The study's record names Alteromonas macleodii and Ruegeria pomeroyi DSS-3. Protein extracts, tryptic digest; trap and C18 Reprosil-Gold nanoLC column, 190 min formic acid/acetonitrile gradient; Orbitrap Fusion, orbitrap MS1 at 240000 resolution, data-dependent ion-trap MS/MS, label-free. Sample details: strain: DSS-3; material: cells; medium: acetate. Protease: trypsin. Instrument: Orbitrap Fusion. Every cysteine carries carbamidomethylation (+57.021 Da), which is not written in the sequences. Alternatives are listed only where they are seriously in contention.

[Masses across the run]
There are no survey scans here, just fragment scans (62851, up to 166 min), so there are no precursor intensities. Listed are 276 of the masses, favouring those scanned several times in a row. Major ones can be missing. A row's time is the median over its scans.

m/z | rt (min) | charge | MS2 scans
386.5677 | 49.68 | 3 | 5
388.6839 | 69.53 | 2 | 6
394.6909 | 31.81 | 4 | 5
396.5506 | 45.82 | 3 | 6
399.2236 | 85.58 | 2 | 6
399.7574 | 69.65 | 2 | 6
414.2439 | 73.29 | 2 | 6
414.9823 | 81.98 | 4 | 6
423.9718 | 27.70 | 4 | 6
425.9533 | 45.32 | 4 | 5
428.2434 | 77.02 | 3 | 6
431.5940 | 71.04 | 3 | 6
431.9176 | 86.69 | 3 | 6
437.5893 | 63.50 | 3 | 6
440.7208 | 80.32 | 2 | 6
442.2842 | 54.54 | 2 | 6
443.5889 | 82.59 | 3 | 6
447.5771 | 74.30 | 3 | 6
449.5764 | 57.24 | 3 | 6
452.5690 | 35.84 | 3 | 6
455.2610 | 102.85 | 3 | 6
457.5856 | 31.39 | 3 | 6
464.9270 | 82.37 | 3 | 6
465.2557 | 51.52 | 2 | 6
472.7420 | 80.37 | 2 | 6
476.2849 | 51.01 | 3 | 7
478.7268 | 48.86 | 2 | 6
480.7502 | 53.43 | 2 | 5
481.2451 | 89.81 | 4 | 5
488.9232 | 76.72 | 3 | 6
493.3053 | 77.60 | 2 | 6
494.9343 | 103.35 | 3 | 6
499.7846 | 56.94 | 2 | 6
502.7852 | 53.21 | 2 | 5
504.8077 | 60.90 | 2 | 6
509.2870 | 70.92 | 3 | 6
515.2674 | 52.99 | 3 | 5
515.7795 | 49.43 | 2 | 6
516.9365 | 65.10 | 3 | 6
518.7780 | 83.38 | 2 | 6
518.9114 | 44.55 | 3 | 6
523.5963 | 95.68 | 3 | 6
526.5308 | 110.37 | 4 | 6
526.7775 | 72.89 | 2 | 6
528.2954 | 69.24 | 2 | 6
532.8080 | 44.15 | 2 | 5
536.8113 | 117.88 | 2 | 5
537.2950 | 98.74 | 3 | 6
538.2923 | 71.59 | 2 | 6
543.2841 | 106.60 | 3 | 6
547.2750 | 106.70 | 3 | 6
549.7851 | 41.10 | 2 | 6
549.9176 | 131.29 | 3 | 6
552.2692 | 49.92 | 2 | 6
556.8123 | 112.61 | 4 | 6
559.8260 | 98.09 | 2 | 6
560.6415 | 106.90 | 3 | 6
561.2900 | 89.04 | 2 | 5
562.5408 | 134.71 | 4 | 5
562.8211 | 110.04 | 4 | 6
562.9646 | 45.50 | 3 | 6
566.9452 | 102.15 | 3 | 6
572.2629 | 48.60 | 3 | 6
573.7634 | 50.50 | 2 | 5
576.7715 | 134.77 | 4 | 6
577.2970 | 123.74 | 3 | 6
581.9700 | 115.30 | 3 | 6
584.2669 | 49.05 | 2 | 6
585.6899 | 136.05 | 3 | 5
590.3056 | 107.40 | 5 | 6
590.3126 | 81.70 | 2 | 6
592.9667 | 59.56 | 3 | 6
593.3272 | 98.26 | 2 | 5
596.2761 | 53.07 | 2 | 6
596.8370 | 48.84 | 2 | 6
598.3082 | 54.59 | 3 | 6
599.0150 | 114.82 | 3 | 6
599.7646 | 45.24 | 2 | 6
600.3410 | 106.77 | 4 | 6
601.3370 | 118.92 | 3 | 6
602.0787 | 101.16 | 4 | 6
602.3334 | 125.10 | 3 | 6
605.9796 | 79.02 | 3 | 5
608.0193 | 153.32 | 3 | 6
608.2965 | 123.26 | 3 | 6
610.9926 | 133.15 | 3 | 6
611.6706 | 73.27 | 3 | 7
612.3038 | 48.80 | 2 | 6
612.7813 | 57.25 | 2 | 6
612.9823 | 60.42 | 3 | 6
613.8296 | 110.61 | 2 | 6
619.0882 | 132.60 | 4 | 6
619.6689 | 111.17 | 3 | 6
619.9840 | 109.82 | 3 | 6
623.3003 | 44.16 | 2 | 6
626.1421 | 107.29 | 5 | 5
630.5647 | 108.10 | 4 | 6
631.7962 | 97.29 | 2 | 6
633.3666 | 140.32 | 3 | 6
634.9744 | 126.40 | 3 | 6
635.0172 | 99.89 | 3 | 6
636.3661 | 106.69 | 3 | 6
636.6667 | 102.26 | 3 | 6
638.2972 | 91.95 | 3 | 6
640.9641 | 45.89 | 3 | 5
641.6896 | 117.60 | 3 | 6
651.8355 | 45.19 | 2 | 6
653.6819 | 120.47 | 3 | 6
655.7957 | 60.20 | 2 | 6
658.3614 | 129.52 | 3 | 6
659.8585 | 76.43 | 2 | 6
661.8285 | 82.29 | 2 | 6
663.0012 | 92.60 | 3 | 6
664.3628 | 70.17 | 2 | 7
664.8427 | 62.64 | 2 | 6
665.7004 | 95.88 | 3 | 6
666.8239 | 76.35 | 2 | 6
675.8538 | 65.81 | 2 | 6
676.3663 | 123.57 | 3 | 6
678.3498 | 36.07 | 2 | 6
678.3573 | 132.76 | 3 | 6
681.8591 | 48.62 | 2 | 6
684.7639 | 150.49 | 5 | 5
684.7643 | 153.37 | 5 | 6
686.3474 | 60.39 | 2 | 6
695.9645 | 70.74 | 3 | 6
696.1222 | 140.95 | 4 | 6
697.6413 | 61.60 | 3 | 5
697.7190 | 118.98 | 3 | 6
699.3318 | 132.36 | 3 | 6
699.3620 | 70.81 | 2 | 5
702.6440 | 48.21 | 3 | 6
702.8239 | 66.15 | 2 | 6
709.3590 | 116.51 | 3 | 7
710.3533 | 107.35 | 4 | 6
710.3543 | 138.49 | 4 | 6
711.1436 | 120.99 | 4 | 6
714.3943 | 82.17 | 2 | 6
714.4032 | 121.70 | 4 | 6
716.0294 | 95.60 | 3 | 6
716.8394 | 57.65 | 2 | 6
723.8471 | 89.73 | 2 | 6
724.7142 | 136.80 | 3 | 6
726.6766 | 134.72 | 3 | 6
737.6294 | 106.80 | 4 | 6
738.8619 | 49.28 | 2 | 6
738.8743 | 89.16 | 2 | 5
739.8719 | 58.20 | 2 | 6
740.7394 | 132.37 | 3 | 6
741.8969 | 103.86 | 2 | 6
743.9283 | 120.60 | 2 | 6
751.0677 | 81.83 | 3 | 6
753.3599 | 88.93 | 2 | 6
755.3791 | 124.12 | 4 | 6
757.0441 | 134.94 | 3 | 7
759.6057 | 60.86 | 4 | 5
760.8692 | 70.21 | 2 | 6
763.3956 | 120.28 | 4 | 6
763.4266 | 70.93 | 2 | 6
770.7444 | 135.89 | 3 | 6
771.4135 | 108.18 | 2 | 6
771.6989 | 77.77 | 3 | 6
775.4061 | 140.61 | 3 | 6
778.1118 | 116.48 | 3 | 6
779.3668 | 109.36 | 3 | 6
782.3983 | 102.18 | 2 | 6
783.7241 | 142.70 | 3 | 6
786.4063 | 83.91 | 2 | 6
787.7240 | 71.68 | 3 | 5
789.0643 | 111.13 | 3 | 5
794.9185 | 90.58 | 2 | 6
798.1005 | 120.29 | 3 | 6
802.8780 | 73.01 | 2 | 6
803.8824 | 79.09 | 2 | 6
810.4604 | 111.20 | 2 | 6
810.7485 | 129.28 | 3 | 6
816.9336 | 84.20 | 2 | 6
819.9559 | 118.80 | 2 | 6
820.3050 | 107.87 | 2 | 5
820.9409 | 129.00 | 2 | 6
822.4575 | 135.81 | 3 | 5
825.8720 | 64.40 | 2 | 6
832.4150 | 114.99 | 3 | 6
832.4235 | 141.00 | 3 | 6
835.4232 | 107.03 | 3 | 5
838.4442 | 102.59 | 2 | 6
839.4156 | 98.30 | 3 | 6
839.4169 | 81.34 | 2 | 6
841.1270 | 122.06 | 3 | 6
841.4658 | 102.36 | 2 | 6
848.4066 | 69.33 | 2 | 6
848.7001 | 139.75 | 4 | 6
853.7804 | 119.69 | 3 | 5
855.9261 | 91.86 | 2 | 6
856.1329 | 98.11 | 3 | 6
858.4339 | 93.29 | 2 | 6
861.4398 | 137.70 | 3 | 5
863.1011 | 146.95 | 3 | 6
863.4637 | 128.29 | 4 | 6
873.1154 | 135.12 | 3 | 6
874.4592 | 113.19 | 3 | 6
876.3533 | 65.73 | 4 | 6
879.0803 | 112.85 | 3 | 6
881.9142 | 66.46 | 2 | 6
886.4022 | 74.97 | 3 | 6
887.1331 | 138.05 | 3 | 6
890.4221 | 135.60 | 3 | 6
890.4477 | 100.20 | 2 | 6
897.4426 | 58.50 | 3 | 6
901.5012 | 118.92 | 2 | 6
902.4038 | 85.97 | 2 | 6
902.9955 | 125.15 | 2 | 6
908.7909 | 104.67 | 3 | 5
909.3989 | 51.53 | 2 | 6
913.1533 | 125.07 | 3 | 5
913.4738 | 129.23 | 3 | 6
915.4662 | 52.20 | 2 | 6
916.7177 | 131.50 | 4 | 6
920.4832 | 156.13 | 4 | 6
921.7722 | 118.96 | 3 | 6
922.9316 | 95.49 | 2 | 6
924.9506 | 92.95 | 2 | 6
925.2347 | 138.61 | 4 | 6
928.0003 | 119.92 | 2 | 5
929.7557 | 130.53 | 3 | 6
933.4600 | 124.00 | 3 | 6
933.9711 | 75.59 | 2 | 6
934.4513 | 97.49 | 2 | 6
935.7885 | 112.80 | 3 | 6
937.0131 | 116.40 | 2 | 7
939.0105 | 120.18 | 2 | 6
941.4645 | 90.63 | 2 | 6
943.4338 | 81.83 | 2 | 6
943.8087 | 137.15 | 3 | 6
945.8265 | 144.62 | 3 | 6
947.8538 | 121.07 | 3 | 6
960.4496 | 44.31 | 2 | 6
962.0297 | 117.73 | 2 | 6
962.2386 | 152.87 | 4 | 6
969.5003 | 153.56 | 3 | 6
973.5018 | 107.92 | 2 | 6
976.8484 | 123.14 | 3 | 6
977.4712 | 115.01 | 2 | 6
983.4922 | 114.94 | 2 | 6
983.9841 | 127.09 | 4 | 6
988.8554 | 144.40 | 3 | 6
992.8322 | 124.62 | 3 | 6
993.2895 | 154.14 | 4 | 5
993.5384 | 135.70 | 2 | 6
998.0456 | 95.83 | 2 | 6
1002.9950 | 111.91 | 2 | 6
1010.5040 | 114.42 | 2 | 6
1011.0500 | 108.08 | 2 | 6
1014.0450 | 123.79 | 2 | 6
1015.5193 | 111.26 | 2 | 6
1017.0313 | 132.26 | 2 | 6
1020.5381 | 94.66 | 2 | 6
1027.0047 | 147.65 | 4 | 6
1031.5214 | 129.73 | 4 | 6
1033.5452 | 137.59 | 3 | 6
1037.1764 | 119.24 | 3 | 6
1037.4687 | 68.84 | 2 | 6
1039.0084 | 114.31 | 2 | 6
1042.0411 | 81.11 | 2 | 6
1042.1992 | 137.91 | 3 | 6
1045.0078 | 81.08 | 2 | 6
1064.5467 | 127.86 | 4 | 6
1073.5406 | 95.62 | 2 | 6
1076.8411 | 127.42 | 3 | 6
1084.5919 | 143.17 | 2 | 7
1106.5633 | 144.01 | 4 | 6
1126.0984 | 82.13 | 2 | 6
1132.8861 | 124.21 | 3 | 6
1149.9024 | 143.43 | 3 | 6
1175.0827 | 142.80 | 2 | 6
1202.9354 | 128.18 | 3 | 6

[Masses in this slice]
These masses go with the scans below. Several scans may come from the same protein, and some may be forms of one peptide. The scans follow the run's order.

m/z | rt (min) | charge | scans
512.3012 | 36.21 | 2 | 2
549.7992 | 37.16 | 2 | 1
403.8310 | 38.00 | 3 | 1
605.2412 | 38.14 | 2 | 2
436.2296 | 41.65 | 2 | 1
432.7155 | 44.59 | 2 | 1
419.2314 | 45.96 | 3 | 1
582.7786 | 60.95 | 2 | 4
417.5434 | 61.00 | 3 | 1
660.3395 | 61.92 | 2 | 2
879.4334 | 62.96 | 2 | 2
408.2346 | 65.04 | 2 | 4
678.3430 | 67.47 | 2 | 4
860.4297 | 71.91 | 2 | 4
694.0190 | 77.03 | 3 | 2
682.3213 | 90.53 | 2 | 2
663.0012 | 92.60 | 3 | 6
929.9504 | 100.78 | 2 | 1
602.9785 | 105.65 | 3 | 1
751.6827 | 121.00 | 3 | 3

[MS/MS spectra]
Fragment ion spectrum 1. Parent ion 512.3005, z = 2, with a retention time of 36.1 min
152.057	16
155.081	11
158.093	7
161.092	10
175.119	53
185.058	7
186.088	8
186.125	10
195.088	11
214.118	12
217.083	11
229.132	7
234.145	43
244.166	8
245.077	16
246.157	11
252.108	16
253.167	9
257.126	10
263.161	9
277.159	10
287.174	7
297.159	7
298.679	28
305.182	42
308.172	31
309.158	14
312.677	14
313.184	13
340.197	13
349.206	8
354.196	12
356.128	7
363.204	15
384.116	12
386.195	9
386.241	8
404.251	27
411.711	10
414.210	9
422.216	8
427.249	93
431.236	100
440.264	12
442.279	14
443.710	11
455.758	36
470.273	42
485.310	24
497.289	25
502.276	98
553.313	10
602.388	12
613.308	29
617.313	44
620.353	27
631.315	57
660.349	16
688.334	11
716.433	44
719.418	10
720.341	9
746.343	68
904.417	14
Leading candidate: LGHNVVVASK
Match probability: 99%
Ions assigned: y2 = 234.145, y3-H2O = 287.174, y3 = 305.182, b3 = 308.172, y4-H2O = 386.241, y4 = 404.251, b4 = 422.216, y8^2+ = 427.249, y9^2+ = 455.758, y5-H2O = 485.310, y6 = 602.388, b6 = 620.353, y7 = 716.433, b7 = 719.418

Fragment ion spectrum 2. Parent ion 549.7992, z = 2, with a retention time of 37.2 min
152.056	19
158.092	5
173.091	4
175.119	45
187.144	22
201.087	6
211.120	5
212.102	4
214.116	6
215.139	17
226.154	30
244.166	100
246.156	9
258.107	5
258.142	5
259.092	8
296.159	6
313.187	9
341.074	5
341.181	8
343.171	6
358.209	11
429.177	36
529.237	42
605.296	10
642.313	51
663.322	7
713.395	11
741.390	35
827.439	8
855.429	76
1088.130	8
Leading candidate: ARDADLVNPK
Match probability: 99%
Ions assigned: b2-NH3 = 211.120, int(NP) = 212.102, int(VN) = 214.116, y2-H2O = 226.154, y2 = 244.166, y3-NH3 = 341.181, b3 = 343.171, y3 = 358.209, b5 = 529.237, b6 = 642.313, a7 = 713.395, b7 = 741.390, a8 = 827.439, b8 = 855.429

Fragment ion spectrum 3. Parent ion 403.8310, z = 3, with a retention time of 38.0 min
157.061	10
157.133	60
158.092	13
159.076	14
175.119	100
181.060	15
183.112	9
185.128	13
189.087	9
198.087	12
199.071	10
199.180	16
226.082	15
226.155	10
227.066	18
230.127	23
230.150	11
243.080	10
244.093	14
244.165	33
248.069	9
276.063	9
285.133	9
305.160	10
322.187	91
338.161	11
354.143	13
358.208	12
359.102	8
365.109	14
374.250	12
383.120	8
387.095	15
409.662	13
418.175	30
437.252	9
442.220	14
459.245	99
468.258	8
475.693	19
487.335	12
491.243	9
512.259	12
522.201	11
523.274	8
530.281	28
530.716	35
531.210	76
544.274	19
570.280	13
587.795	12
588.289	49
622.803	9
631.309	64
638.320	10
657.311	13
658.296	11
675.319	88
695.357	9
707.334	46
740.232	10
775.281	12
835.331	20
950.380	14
Leading candidate: MQDCSEHFR
Match probability: 99%
Ions assigned: y1-NH3 = 158.092, y1 = 175.119, y3^2+ = 230.127, b2-NH3 = 243.080, int(QD) = 244.093, int(CS) = 248.069, int(DC) = 276.063, int(HF) = 285.133, y2-NH3 = 305.160, y2 = 322.187, y5^2+ = 338.161, int(SEH) = 354.143, y6-NH3^2+ = 409.662, y6^2+ = 418.175, y3-NH3 = 442.220, y3 = 459.245, y7^2+ = 475.693, y8-H2O^2+ = 530.716, y8-NH3^2+ = 531.210, y4-H2O = 570.280, y4 = 588.289, y5-H2O = 657.311, y5-NH3 = 658.296, y5 = 675.319, y7 = 950.380

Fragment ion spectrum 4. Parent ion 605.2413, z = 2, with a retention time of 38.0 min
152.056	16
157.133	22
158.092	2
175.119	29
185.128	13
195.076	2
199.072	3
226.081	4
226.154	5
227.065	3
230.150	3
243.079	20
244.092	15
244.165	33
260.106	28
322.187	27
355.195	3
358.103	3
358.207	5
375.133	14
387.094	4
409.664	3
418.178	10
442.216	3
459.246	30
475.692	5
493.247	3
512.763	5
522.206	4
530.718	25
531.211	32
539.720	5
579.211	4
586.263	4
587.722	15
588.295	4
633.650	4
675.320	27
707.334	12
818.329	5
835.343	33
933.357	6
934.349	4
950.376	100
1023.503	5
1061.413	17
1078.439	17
The same neutral mass as scan 3, at another charge and at about the same time. Recurring here: scan 3's y1, y2, y3, y5, y6^2+, y7 and y7^2+.
Leading candidate: MQDCSEHFR
Match probability: 99%
Ions assigned: y1-NH3 = 158.092, y1 = 175.119, b2-NH3 = 243.079, int(QD) = 244.092, b2 = 260.106, y2 = 322.187, b3-NH3 = 358.103, b3 = 375.133, y6-NH3^2+ = 409.664, y6^2+ = 418.178, y3-NH3 = 442.216, y3 = 459.246, y7^2+ = 475.692, y8-H2O^2+ = 530.718, y8-NH3^2+ = 531.211, y8^2+ = 539.720, y5 = 675.320, y6-NH3 = 818.329, y6 = 835.343, y7-NH3 = 933.357, y7 = 950.376, y8-NH3 = 1061.413, y8 = 1078.439

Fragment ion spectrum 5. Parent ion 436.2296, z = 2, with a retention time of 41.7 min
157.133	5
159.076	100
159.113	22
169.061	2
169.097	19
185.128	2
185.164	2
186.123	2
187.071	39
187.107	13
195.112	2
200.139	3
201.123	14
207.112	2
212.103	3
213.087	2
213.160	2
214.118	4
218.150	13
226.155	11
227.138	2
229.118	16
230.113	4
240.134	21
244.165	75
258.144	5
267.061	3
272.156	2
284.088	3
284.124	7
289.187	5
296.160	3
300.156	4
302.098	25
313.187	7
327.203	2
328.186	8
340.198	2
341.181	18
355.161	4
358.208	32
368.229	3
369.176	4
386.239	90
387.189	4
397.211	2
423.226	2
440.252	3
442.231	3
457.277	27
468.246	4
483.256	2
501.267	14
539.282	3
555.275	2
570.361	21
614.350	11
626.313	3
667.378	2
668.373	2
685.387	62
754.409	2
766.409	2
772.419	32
Against scan 2, this peptide measures about 227.14 Da lighter. Recurring here: that scan's y2 and y3. Moved by the same mass: that scan's b5 to 302.098 (b3 here).
Leading candidate: DADLVNPK
Match probability: 99%
Ions assigned: a2 = 159.076, b2-H2O = 169.061, int(LV-CO) = 185.164, int(VN-CO) = 186.123, b2 = 187.071, int(DL-CO) = 201.123, int(NP) = 212.103, int(LV) = 213.160, int(VN) = 214.118, y2-H2O = 226.155, y2-NH3 = 227.138, int(DL) = 229.118, y2 = 244.165, b3-H2O = 284.088, int(ADL) = 300.156, b3 = 302.098, int(LVN) = 327.203, int(DLV) = 328.186, y3-H2O = 340.198, y3-NH3 = 341.181, y3 = 358.208, y4-NH3 = 440.252, int(DLVN) = 442.231, y4 = 457.277, y5 = 570.361, y6-H2O = 667.378, y6 = 685.387
Apparently also in the isolation window: VSAIDPAAK [z=2] - b2 = 187.107, y2 = 218.150, b3 = 258.144, y3 = 289.187, y4 = 386.239, y5 = 501.267, y6 = 614.350, y8 = 772.419

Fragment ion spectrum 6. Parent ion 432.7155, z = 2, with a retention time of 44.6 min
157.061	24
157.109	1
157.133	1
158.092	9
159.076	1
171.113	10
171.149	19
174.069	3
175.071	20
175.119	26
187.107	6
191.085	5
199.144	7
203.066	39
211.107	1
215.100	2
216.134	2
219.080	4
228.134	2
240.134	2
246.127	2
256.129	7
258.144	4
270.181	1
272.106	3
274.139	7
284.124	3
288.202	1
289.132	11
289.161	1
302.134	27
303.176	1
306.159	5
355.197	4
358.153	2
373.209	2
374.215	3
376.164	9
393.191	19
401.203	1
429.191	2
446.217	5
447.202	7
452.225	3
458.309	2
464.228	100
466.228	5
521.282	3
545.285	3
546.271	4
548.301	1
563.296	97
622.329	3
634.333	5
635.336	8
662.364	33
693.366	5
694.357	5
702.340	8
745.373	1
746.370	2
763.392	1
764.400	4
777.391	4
Leading candidate: SDVVASMR
Match probability: 99%
Ions assigned: y1-H2O = 157.109, y1-NH3 = 158.092, int(AS) = 159.076, int(VA) = 171.113, int(VV-CO) = 171.149, a2 = 175.071, y1 = 175.119, int(DV-CO) = 187.107, int(SM-CO) = 191.085, int(VV) = 199.144, b2 = 203.066, int(DV) = 215.100, int(SM) = 219.080, int(VAS-H2O) = 240.134, int(VAS) = 258.144, int(VVA) = 270.181, a3 = 274.139, b3-H2O = 284.124, y2-NH3 = 289.132, b3 = 302.134, y2 = 306.159, a4 = 373.209, y3-NH3 = 376.164, y3 = 393.191, b4 = 401.203, y4-H2O = 446.217, y4-NH3 = 447.202, y4 = 464.228, y5-H2O = 545.285, y5-NH3 = 546.271, y5 = 563.296, y6 = 662.364, y7 = 777.391

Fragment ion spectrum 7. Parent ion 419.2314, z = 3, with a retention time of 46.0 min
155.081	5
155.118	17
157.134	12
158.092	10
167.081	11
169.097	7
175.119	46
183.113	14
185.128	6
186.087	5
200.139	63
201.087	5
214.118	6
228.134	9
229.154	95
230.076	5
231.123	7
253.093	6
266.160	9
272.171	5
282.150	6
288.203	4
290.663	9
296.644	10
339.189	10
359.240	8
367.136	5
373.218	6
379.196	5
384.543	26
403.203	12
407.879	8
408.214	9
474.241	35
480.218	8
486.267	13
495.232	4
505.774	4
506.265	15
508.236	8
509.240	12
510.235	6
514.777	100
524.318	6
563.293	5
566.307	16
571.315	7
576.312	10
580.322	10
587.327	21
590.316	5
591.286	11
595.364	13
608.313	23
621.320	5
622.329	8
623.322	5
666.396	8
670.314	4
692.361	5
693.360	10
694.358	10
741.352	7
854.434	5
Leading candidate: NIGPERTEAIR
Match probability: 99%
Ions assigned: y1-NH3 = 158.092, y1 = 175.119, a2 = 200.139, b2 = 228.134, y2 = 288.203, y3 = 359.240, y6^2+ = 373.218, y8^2+ = 486.267, y9-H2O^2+ = 505.774, y9-NH3^2+ = 506.265, y9^2+ = 514.777, y10^2+ = 571.315

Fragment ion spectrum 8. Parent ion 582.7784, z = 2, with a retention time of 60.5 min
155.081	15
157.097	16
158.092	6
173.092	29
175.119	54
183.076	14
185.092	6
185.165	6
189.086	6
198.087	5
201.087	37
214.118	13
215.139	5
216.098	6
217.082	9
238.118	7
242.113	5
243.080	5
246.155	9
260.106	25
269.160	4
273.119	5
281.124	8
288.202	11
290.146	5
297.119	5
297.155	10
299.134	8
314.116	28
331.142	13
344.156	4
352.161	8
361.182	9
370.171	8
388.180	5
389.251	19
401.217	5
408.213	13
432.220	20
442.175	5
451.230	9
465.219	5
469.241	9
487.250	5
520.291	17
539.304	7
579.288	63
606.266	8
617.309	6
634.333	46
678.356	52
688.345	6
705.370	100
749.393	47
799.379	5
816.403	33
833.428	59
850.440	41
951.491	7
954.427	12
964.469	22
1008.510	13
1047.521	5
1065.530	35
Leading candidate: EAMQANMTLR
Match probability: 99%
Ions assigned: y1-NH3 = 158.092, a2 = 173.092, y1 = 175.119, b2-H2O = 183.076, b2 = 201.087, int(TL) = 215.139, int(MQ) = 260.106, y2 = 288.202, b3-H2O = 314.116, int(AMQ) = 331.142, y3 = 389.251, y7-H2O^2+ = 408.213, b4-H2O = 442.175, y4 = 520.291, y5-NH3 = 617.309, y5 = 634.333, y6-NH3 = 688.345, y6 = 705.370, y7-NH3 = 816.403, y7 = 833.428, y8 = 964.469
Apparently also in the isolation window: VGGTTAVFAADR [z=2] - b2 = 157.097, b3 = 214.118, y2 = 290.146, y3 = 361.182, y4 = 432.220, b6 = 487.250, y5 = 579.288, y6 = 678.356, y7 = 749.393, y8 = 850.440, y9 = 951.491, y10 = 1008.510, y11 = 1065.530

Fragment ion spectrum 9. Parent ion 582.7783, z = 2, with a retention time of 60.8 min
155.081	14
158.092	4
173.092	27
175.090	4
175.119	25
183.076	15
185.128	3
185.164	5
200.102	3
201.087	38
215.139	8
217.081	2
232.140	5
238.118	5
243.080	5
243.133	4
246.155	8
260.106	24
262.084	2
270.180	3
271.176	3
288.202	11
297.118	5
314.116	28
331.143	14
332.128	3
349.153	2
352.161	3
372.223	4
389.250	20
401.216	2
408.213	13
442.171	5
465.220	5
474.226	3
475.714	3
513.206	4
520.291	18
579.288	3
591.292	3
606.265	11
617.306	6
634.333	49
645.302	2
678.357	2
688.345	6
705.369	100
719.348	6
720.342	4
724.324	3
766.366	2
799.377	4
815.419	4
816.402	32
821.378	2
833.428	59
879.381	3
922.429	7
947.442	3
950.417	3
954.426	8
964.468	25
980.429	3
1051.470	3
Same precursor as scan 8 and at about the same time. The peaks in common include that scan's y1, y2, y3, y4, y5, y6, y7 and y8.
Leading candidate: EAMQANMTLR
Match probability: 99%
Ions assigned: y1-NH3 = 158.092, a2 = 173.092, y1 = 175.119, b2-H2O = 183.076, int(QA) = 200.102, b2 = 201.087, int(TL) = 215.139, int(MQ) = 260.106, y2-NH3 = 271.176, y2 = 288.202, b3-H2O = 314.116, int(AMQ) = 331.143, b3 = 332.128, y3-NH3 = 372.223, y3 = 389.250, y7-H2O^2+ = 408.213, b4-H2O = 442.171, y8-NH3^2+ = 474.226, b5-H2O = 513.206, y4 = 520.291, y5-NH3 = 617.306, y5 = 634.333, y6-NH3 = 688.345, y6 = 705.369, y7-H2O = 815.419, y7-NH3 = 816.402, y7 = 833.428, y8-NH3 = 947.442, y8 = 964.468
Apparently also in the isolation window: IETTEMIDGR [z=2] - y2 = 232.140, b2 = 243.133, y5 = 591.292, y7 = 821.378, y8 = 922.429, y9 = 1051.470

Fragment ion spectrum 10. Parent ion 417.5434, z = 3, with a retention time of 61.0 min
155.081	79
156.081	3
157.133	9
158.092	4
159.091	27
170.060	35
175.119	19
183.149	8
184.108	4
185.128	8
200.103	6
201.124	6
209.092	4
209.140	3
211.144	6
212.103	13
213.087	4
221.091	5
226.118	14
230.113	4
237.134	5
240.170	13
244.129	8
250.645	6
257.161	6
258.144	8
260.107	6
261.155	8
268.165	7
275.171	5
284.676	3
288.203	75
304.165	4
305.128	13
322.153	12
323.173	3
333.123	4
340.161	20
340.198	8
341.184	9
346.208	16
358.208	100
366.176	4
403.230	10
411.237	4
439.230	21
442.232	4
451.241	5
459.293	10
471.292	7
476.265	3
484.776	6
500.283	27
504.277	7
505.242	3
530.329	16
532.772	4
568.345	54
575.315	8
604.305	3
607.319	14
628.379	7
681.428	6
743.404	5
Leading candidate: WYGTDKPDLR
Match probability: 99%
Ions assigned: y1-NH3 = 158.092, imm. W = 159.091, y1 = 175.119, y4^2+ = 250.645, y2 = 288.203, a2 = 322.153, int(DKP) = 341.184, y3 = 403.230, y8-H2O^2+ = 442.232, y8^2+ = 451.241, y4 = 500.283, y9^2+ = 532.772, y5 = 628.379, y6 = 743.404
Apparently also in the isolation window: TTHVPAIALAQK [z=3] - y2 = 275.171, b3 = 340.161, y3 = 346.208, b4 = 439.230, y4 = 459.293, y5 = 530.329, b6 = 607.319

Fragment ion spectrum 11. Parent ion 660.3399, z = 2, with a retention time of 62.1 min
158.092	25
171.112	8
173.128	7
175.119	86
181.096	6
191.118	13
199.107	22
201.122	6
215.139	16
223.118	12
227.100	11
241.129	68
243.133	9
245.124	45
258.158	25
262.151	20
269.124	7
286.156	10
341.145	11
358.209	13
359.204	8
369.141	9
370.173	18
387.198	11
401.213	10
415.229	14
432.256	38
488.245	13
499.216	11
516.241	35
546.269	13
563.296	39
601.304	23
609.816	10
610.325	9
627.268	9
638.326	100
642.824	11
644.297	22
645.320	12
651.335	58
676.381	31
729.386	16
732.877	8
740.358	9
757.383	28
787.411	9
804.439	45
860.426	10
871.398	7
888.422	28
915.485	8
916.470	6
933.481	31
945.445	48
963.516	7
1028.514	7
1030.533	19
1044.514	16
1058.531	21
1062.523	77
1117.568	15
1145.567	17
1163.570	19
Leading candidate: TREEQLMGLSR
Match probability: 99%
Ions assigned: y1-NH3 = 158.092, int(GL) = 171.112, int(LS-CO) = 173.128, y1 = 175.119, int(LS) = 201.122, b2-NH3 = 241.129, y2-NH3 = 245.124, b2 = 258.158, y2 = 262.151, y3-NH3 = 358.209, a3 = 359.204, b3-NH3 = 370.173, b3 = 387.198, y4-NH3 = 415.229, y4 = 432.256, a4 = 488.245, b4-NH3 = 499.216, b4 = 516.241, y5-NH3 = 546.269, y5 = 563.296, y10-NH3^2+ = 601.304, y10^2+ = 609.816, b5-NH3 = 627.268, b5 = 644.297, prec-H2O^2+ = 651.335, y6 = 676.381, a6 = 729.386, b6-NH3 = 740.358, b6 = 757.383, y7-NH3 = 787.411, y7 = 804.439, a7 = 860.426, b7-NH3 = 871.398, b7 = 888.422, y8 = 933.481, b8 = 945.445, a9 = 1030.533, y9-H2O = 1044.514, b9 = 1058.531, y9 = 1062.523, a10 = 1117.568, b10 = 1145.567

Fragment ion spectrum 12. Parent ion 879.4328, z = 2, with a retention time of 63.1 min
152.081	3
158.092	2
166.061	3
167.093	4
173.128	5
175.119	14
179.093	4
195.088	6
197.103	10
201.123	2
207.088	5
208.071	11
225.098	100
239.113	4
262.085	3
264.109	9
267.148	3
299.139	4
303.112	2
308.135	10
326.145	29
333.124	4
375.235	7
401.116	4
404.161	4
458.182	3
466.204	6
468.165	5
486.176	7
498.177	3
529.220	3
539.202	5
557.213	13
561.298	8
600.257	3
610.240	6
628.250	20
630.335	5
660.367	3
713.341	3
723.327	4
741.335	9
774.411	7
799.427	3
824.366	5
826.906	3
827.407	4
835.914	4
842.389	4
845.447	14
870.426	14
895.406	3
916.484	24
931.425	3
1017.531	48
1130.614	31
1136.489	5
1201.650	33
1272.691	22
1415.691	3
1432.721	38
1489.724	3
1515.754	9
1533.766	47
Leading candidate: SHTCAALTAANVGETVR
Match probability: 99%
Ions assigned: y1-NH3 = 158.092, int(TV-CO) = 173.128, y1 = 175.119, a2 = 197.103, int(TV) = 201.123, b2-H2O = 207.088, b2 = 225.098, int(HT) = 239.113, int(TC) = 262.085, int(CAA) = 303.112, b3-H2O = 308.135, b3 = 326.145, int(TCA) = 333.124, y3 = 375.235, int(TCAA) = 404.161, a4 = 458.182, b4-H2O = 468.165, b4 = 486.176, a5 = 529.220, b5-H2O = 539.202, b5 = 557.213, y5 = 561.298, a6 = 600.257, b6-H2O = 610.240, b6 = 628.250, y6 = 660.367, a7 = 713.341, b7-H2O = 723.327, b7 = 741.335, y7 = 774.411, b8-H2O = 824.366, y16-H2O^2+ = 826.906, y16-NH3^2+ = 827.407, y16^2+ = 835.914, b8 = 842.389, y8 = 845.447, prec-H2O^2+ = 870.426, b9-H2O = 895.406, y9 = 916.484, y10 = 1017.531, y11 = 1130.614, y12 = 1201.650, y13 = 1272.691, y14-NH3 = 1415.691, y14 = 1432.721, y15-H2O = 1515.754, y15 = 1533.766

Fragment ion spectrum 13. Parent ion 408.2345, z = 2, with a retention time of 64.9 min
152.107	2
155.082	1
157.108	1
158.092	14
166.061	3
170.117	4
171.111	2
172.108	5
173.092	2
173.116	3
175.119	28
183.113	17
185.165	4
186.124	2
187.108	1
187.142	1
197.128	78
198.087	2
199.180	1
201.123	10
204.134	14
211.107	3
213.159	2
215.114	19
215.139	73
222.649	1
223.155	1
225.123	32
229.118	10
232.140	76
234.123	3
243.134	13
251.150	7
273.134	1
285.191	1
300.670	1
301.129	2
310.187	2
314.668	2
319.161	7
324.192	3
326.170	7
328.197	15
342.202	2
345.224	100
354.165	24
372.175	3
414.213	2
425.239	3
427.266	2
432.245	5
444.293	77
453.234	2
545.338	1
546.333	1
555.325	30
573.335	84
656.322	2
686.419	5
Leading candidate: ELEVLGR
Match probability: 99%
Ions assigned: y1-H2O = 157.108, y1-NH3 = 158.092, int(LG) = 171.111, y1 = 175.119, int(VL-CO) = 185.165, int(EV-CO) = 201.123, int(EV-H2O) = 211.107, int(VL) = 213.159, y2-NH3 = 215.114, a2 = 215.139, y4^2+ = 222.649, b2-H2O = 225.123, int(EV) = 229.118, y2 = 232.140, b2 = 243.134, int(LEV-H2O) = 324.192, y3-NH3 = 328.197, int(LEV) = 342.202, y3 = 345.224, b3-H2O = 354.165, b3 = 372.175, y4-NH3 = 427.266, y4 = 444.293, b4-H2O = 453.234, y5-H2O = 555.325, y5 = 573.335, y6 = 686.419

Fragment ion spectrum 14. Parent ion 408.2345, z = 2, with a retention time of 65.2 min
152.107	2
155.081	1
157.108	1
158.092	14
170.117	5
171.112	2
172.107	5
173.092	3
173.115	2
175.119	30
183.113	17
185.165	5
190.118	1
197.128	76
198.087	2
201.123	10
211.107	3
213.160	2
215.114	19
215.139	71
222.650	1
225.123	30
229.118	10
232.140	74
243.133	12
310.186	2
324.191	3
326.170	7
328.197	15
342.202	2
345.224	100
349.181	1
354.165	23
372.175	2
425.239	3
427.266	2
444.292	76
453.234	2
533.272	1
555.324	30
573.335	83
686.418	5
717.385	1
Same precursor as scan 13 and at about the same time. The peaks in common include that scan's b3, y1, y2, y3, y4, y4^2+, y5 and y6.
Leading candidate: ELEVLGR
Match probability: 99%
Ions assigned: y1-H2O = 157.108, y1-NH3 = 158.092, int(LG) = 171.112, y1 = 175.119, int(VL-CO) = 185.165, int(EV-CO) = 201.123, int(EV-H2O) = 211.107, int(VL) = 213.160, y2-NH3 = 215.114, a2 = 215.139, y4^2+ = 222.650, b2-H2O = 225.123, int(EV) = 229.118, y2 = 232.140, b2 = 243.133, int(LEV-H2O) = 324.191, y3-NH3 = 328.197, int(LEV) = 342.202, y3 = 345.224, b3-H2O = 354.165, b3 = 372.175, y4-NH3 = 427.266, y4 = 444.292, b4-H2O = 453.234, y5-H2O = 555.324, y5 = 573.335, y6 = 686.418

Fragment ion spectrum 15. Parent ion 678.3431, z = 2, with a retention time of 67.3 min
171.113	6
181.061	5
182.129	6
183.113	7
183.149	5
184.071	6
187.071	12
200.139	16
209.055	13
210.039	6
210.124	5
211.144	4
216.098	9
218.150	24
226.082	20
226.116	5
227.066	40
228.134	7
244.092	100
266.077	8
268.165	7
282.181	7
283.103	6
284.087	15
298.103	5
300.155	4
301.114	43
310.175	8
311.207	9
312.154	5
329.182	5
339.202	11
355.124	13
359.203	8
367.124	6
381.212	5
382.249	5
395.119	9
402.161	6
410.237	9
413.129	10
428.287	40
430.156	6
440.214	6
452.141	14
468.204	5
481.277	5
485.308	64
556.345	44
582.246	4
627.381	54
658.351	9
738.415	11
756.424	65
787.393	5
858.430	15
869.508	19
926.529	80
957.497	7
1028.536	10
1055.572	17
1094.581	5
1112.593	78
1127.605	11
Leading candidate: DQGEGLEAAGPLAK
Match probability: 99%
Ions assigned: int(GL) = 171.113, int(PL-CO) = 183.149, int(GE) = 187.071, y2-H2O = 200.139, int(PL) = 211.144, a2 = 216.098, y2 = 218.150, b2-H2O = 226.082, int(AGP) = 226.116, b2-NH3 = 227.066, b2 = 244.092, int(GPL) = 268.165, int(PLA) = 282.181, b3-H2O = 283.103, b3-NH3 = 284.087, int(EGL) = 300.155, b3 = 301.114, int(AGPL) = 339.202, a4 = 402.161, b4-NH3 = 413.129, y4 = 428.287, b4 = 430.156, y5 = 485.308, y6 = 556.345, b6-H2O = 582.246, y7 = 627.381, y8-H2O = 738.415, y8 = 756.424, y9 = 869.508, y10 = 926.529, y11 = 1055.572, y12-H2O = 1094.581, y12 = 1112.593

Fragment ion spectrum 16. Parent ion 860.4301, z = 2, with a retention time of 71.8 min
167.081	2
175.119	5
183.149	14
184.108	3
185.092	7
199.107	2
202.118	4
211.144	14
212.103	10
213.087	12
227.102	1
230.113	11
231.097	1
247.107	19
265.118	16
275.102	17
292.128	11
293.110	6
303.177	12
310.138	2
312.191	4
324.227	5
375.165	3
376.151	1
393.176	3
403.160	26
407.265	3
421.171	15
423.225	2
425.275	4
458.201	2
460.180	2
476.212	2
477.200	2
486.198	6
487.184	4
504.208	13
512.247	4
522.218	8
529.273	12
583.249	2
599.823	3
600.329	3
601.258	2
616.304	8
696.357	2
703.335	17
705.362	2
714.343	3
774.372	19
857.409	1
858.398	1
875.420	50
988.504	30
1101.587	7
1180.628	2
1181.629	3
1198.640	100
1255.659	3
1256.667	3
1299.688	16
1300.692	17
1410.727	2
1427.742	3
Leading candidate: EYQTPIITASSPEGAR
Match probability: 99%
Ions assigned: int(SP-H2O) = 167.081, y1 = 175.119, int(PI-CO) = 183.149, int(SP) = 185.092, int(TP) = 199.107, int(QT-CO) = 202.118, int(PI) = 211.144, int(QT-H2O) = 212.103, int(PE) = 227.102, int(QT) = 230.113, a2 = 265.118, b2-H2O = 275.102, int(YQ) = 292.128, b2 = 293.110, y3 = 303.177, int(TPI) = 312.191, int(PII) = 324.227, a3 = 393.176, b3-H2O = 403.160, b3 = 421.171, int(TPII) = 425.275, b4-H2O = 504.208, y5-NH3 = 512.247, b4 = 522.218, y5 = 529.273, y12^2+ = 599.823, y12^2+ iso1 = 600.329, b5-H2O = 601.258, y6 = 616.304, y7 = 703.335, b6-H2O = 714.343, y8 = 774.372, y9-H2O = 857.409, y9-NH3 = 858.398, y9 = 875.420, y10 = 988.504, y11 = 1101.587, y12-H2O = 1180.628, y12 = 1198.640, y13 = 1299.688, y13 iso1 = 1300.692, y14-NH3 = 1410.727, y14 = 1427.742

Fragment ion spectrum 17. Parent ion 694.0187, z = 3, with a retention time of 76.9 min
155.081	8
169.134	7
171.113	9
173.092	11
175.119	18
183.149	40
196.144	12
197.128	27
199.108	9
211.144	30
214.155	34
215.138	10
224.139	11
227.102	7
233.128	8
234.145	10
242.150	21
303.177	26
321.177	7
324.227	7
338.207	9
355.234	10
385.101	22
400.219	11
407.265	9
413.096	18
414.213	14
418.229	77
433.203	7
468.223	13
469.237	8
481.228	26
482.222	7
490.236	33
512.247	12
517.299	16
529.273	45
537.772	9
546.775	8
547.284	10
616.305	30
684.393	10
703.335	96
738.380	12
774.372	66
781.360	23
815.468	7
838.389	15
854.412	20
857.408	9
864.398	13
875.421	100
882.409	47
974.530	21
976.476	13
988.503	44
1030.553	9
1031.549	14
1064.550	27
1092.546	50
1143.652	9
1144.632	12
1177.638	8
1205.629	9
Compared with scan 16, the neutral mass is about 360.19 Da heavier. Recurring here: that scan's y1, y3, y5, y6, y7, y8, y9 and y10. Moved by the same mass: that scan's b3 to 781.360 (b6 here), b4 to 882.409 (b7 here).
Leading candidate: GFREYQTPIITASSPEGAR
Match probability: 99%
Ions assigned: int(TA-H2O) = 155.081, int(TP-CO) = 171.113, int(TA) = 173.092, y1 = 175.119, int(PI-CO) = 183.149, int(IT-H2O) = 197.128, int(TP) = 199.108, int(PI) = 211.144, int(IT) = 215.138, int(PE) = 227.102, y3 = 303.177, int(PII) = 324.227, y4-H2O = 414.213, b8-H2O^2+ = 481.228, b4 = 490.236, y5-NH3 = 512.247, y5 = 529.273, b9-H2O^2+ = 537.772, b9^2+ = 546.775, y6 = 616.305, y7 = 703.335, y8 = 774.372, b6 = 781.360, a7 = 854.412, y9-H2O = 857.408, b7-H2O = 864.398, y9 = 875.421, b7 = 882.409, y10 = 988.503, a9 = 1064.550, b9 = 1092.546, a10 = 1177.638, b10 = 1205.629
Apparently also in the isolation window: QLLGSANAIVPSSK [z=2] - y2 = 234.145, b2 = 242.150, y3 = 321.177, b3 = 355.234, y4 = 418.229, y5 = 517.299, y11 = 1030.553

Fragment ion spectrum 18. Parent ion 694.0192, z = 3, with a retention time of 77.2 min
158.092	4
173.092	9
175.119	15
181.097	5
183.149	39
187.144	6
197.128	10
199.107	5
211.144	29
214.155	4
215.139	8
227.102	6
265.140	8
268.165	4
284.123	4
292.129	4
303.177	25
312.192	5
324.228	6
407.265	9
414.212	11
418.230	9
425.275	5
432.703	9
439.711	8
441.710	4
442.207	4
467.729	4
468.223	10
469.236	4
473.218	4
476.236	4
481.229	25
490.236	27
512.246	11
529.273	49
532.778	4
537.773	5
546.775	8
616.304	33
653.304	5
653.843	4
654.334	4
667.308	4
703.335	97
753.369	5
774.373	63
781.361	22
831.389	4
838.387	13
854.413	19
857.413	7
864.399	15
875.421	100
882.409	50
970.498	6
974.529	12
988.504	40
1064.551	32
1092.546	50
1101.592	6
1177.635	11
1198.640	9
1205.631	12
The same precursor as scan 17 and at about the same time. Shared peaks include that scan's y1, y3, y5, y6, y7, y8, y9 and y10.
Leading candidate: GFREYQTPIITASSPEGAR
Match probability: 99%
Ions assigned: y1-NH3 = 158.092, int(TA) = 173.092, y1 = 175.119, int(TP-H2O) = 181.097, int(PI-CO) = 183.149, int(IT-CO) = 187.144, int(IT-H2O) = 197.128, int(TP) = 199.107, int(PI) = 211.144, int(IT) = 215.139, int(PE) = 227.102, y5^2+ = 265.140, int(PEG) = 284.123, int(YQ) = 292.129, y3 = 303.177, int(TPI) = 312.192, int(PII) = 324.228, y4-H2O = 414.212, int(TPII) = 425.275, b7-H2O^2+ = 432.703, b7^2+ = 441.710, b4-NH3 = 473.218, b8-H2O^2+ = 481.229, b4 = 490.236, y5-NH3 = 512.246, y5 = 529.273, b9-H2O^2+ = 537.773, b9^2+ = 546.775, y6 = 616.304, b5 = 653.304, b11^2+ = 653.843, y7 = 703.335, a6 = 753.369, y8 = 774.373, b6 = 781.361, a7 = 854.413, y9-H2O = 857.413, b7-H2O = 864.399, y9 = 875.421, b7 = 882.409, y10-H2O = 970.498, y10 = 988.504, a9 = 1064.551, b9 = 1092.546, y11 = 1101.592, a10 = 1177.635, y12 = 1198.640, b10 = 1205.631

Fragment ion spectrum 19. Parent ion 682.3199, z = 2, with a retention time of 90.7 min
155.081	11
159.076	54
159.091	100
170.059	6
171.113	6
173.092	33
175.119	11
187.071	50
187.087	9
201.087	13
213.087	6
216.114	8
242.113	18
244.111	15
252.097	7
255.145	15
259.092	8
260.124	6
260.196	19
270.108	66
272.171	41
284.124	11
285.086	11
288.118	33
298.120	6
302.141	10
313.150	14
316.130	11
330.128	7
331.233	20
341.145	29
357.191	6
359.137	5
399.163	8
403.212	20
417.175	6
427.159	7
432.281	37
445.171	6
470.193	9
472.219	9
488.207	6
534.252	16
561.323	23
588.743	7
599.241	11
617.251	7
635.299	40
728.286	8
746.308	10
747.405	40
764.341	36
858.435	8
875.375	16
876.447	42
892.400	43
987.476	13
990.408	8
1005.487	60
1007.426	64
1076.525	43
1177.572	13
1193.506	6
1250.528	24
Leading candidate: DATAEEWETALK
Match probability: 99%
Ions assigned: int(AT-H2O) = 155.081, a2 = 159.076, imm. W = 159.091, int(AT) = 173.092, b2 = 187.071, int(AE) = 201.087, int(EE) = 259.092, a3 = 260.124, y2 = 260.196, b3-H2O = 270.108, b3 = 288.118, int(EW-H2O) = 298.120, int(EW) = 316.130, int(AEE) = 330.128, y3 = 331.233, b4-H2O = 341.145, int(WET-H2O) = 399.163, int(WET) = 417.175, int(EEW-H2O) = 427.159, y4 = 432.281, int(EEW) = 445.171, y5 = 561.323, y6 = 747.405, y7-H2O = 858.435, y7 = 876.447, y8-H2O = 987.476, y8 = 1005.487, y9 = 1076.525, y10 = 1177.572
Apparently also in the isolation window: LGWDQETMMPR [z=2] - b2 = 171.113, y1 = 175.119, y2 = 272.171, b3 = 357.191, y3 = 403.212, b4 = 472.219, y4 = 534.252, y5 = 635.299, y6 = 764.341, y7 = 892.400, y8 = 1007.426, y9 = 1193.506, y10 = 1250.528

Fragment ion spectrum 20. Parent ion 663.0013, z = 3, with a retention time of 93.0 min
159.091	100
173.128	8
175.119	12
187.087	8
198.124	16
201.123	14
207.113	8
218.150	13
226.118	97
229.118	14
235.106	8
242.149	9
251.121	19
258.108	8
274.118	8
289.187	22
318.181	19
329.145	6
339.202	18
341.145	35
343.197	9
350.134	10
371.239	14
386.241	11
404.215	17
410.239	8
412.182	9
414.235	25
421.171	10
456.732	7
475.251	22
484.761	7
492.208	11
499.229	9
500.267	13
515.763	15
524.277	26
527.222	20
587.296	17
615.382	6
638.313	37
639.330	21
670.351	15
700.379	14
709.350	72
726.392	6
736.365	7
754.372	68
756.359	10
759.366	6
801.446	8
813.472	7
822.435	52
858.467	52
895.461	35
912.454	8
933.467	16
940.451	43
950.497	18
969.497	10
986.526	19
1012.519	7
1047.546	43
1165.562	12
Leading candidate: KVDAPQDWPQIAYADAAK
Match probability: 99%
Ions assigned: imm. W = 159.091, int(PQ-CO) = 198.124, y2-NH3 = 201.123, int(AY-CO) = 207.113, y2 = 218.150, int(PQ) = 226.118, int(AY) = 235.106, int(QI) = 242.149, int(ADA) = 258.108, y3 = 289.187, int(ADAA) = 329.145, int(PQI) = 339.202, int(PQD) = 341.145, b3 = 343.197, int(YAD) = 350.134, a4 = 386.241, y4 = 404.215, int(PQIA) = 410.239, int(DAPQ) = 412.182, b4 = 414.235, int(AYAD) = 421.171, y5 = 475.251, y10-NH3^2+ = 515.763, y10^2+ = 524.277, int(PQDW) = 527.222, y6 = 638.313, y7 = 709.350, b7-H2O = 736.365, b7 = 754.372, y8 = 822.435, a8 = 912.454, y9-NH3 = 933.467, b8 = 940.451, y9 = 950.497, y10 = 1047.546, b10 = 1165.562

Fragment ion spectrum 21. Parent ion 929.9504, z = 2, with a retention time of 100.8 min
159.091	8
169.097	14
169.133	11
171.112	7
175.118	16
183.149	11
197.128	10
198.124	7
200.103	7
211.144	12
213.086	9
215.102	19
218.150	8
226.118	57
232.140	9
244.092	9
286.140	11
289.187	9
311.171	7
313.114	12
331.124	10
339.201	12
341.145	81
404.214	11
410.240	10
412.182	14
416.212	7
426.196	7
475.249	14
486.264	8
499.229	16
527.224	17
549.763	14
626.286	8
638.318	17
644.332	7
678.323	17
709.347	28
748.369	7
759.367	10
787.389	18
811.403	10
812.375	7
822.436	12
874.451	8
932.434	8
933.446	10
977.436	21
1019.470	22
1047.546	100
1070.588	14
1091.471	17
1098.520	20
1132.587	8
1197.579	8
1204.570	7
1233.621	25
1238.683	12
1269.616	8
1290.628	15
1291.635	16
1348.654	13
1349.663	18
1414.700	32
Relative to scan 20, this peptide measures about 128.10 Da lighter. Recurring here: scan 20's y2, y3, y4, y5, y6, y7, y8 and y10. Moved by the same mass: that scan's b3 to 215.102 (b2 here), b4 to 286.140 (b3 here).
Leading candidate: VDAPQDWPQIAYADAAK
Match probability: 99%
Ions assigned: imm. W = 159.091, b2 = 215.102, y2 = 218.150, b3 = 286.140, y3 = 289.187, int(PQI) = 339.201, int(PQD) = 341.145, y4 = 404.214, int(PQIA) = 410.240, int(DAPQ) = 412.182, y5 = 475.249, int(PQDW) = 527.224, y6 = 638.318, y7 = 709.347, y14^2+ = 787.389, y8 = 822.436, y10 = 1047.546, b11-NH3 = 1204.570, y11 = 1233.621, y12 = 1348.654, y12 iso1 = 1349.663

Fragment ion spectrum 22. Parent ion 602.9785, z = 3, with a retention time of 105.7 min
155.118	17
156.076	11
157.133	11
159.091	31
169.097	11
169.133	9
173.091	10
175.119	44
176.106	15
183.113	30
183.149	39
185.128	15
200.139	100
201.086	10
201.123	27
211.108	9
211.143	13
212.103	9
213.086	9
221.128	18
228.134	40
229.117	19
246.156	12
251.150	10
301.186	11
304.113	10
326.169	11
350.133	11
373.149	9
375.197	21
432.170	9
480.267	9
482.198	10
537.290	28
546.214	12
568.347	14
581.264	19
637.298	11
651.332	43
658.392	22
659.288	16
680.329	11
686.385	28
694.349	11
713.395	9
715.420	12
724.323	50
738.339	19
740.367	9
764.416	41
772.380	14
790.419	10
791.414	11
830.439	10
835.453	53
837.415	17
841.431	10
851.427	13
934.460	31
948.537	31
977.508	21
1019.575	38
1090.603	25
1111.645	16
Leading candidate: NLSTDWAALALNGPHAR
Match probability: 99%
Ions assigned: int(AL-CO) = 157.133, imm. W = 159.091, y1 = 175.119, int(LS-H2O) = 183.113, int(AL) = 185.128, a2 = 200.139, int(LS) = 201.123, b2-NH3 = 211.108, b2 = 228.134, y2 = 246.156, int(STD) = 304.113, y6^2+ = 326.169, int(DWA) = 373.149, y4 = 480.267, y5 = 537.290, y6 = 651.332, y7 = 764.416, b15-H2O^2+ = 772.380, y8 = 835.453, y9 = 948.537, y10 = 1019.575, y11 = 1090.603
Apparently also in the isolation window: MYHNILVPISFDAER [z=3] - y3 = 375.197, b3 = 432.170, b4 = 546.214, y5 = 637.298, y6 = 724.323, y7 = 837.415, y8 = 934.460

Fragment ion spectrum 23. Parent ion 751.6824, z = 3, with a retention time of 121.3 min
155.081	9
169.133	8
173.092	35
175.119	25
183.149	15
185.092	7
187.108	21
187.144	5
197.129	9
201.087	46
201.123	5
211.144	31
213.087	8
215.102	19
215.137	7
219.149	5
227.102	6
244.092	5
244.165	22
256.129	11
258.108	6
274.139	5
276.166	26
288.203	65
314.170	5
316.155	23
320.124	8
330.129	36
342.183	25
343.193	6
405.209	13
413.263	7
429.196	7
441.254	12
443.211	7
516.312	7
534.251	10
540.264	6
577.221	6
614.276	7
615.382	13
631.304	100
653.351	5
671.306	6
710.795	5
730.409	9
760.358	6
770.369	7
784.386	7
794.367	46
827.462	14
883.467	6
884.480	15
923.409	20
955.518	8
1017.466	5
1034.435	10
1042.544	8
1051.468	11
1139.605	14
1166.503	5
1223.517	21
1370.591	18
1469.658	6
Leading candidate: AEELPLMVFGDQEYPEETR
Match probability: 99%
Ions assigned: a2 = 173.092, y1 = 175.119, int(LP-CO) = 183.149, b2 = 201.087, int(LP) = 211.144, int(PE) = 227.102, int(DQ) = 244.092, int(QE) = 258.108, y2 = 276.166, y5^2+ = 316.155, int(FGD) = 320.124, b3 = 330.129, int(PLM) = 342.183, y3 = 405.209, int(PLMV) = 441.254, b4 = 443.211, y4 = 534.251, b5 = 540.264, y5-NH3 = 614.276, y5 = 631.304, b6 = 653.351, b7 = 784.386, y6 = 794.367, y7 = 923.409, y8-NH3 = 1034.435, y8 = 1051.468, y9 = 1166.503, y10 = 1223.517, y11 = 1370.591, y12 = 1469.658

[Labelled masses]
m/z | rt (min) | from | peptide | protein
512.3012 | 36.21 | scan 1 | LGHNVVVASK | Uncharacterized protein (Q5LVH4)
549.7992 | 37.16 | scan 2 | ARDADLVNPK | aspS
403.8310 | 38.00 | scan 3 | MQDCSEHFR | aspS
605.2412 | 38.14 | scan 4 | MQDCSEHFR | aspS
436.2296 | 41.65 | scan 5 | DADLVNPK | aspS
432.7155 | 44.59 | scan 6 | SDVVASMR | aspS
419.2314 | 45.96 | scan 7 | NIGPERTEAIR | aspS
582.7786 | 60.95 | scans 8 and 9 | EAMQANMTLR | aspS
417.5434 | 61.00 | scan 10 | WYGTDKPDLR | aspS
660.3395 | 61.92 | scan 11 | TREEQLMGLSR | Uncharacterized protein (Q5LVH4)
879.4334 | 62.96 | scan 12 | SHTCAALTAANVGETVR | aspS
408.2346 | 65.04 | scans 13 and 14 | ELEVLGR | aspS
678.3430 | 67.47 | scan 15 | DQGEGLEAAGPLAK | aspS
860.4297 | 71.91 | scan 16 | EYQTPIITASSPEGAR | aspS
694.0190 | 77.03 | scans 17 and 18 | GFREYQTPIITASSPEGAR | aspS
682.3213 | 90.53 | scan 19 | DATAEEWETALK | Uncharacterized protein (Q5LVH4)
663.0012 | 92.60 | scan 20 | KVDAPQDWPQIAYADAAK | aspS
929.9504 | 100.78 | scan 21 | VDAPQDWPQIAYADAAK | aspS
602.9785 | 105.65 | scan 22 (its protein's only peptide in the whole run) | NLSTDWAALALNGPHAR | Aminomethyl transferase family protein (Q5LT22) (rests on one peptide)
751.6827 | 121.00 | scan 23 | AEELPLMVFGDQEYPEETR | aspS

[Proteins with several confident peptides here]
- Scans 1, 11 and 19: 3 peptides of Uncharacterized protein (SPO0727, Q5LVH4). These scans cover residues 78-87, 96-107 and 191-201 of its 240 residues.
- Scans 2, 3, 4, 5, 6, 7, 8, 9, 10, 12, 13, 14, 15, 16, 17, 18, 20, 21 and 23: 15 peptides of Aspartate--tRNA(Asp/Asn) ligase (aspS, Q5LUX6). These scans cover residues 6-22, 79-88, 100-125, 136-153, 160-178, 269-296, 301-309 and 363-387 of its 593 residues.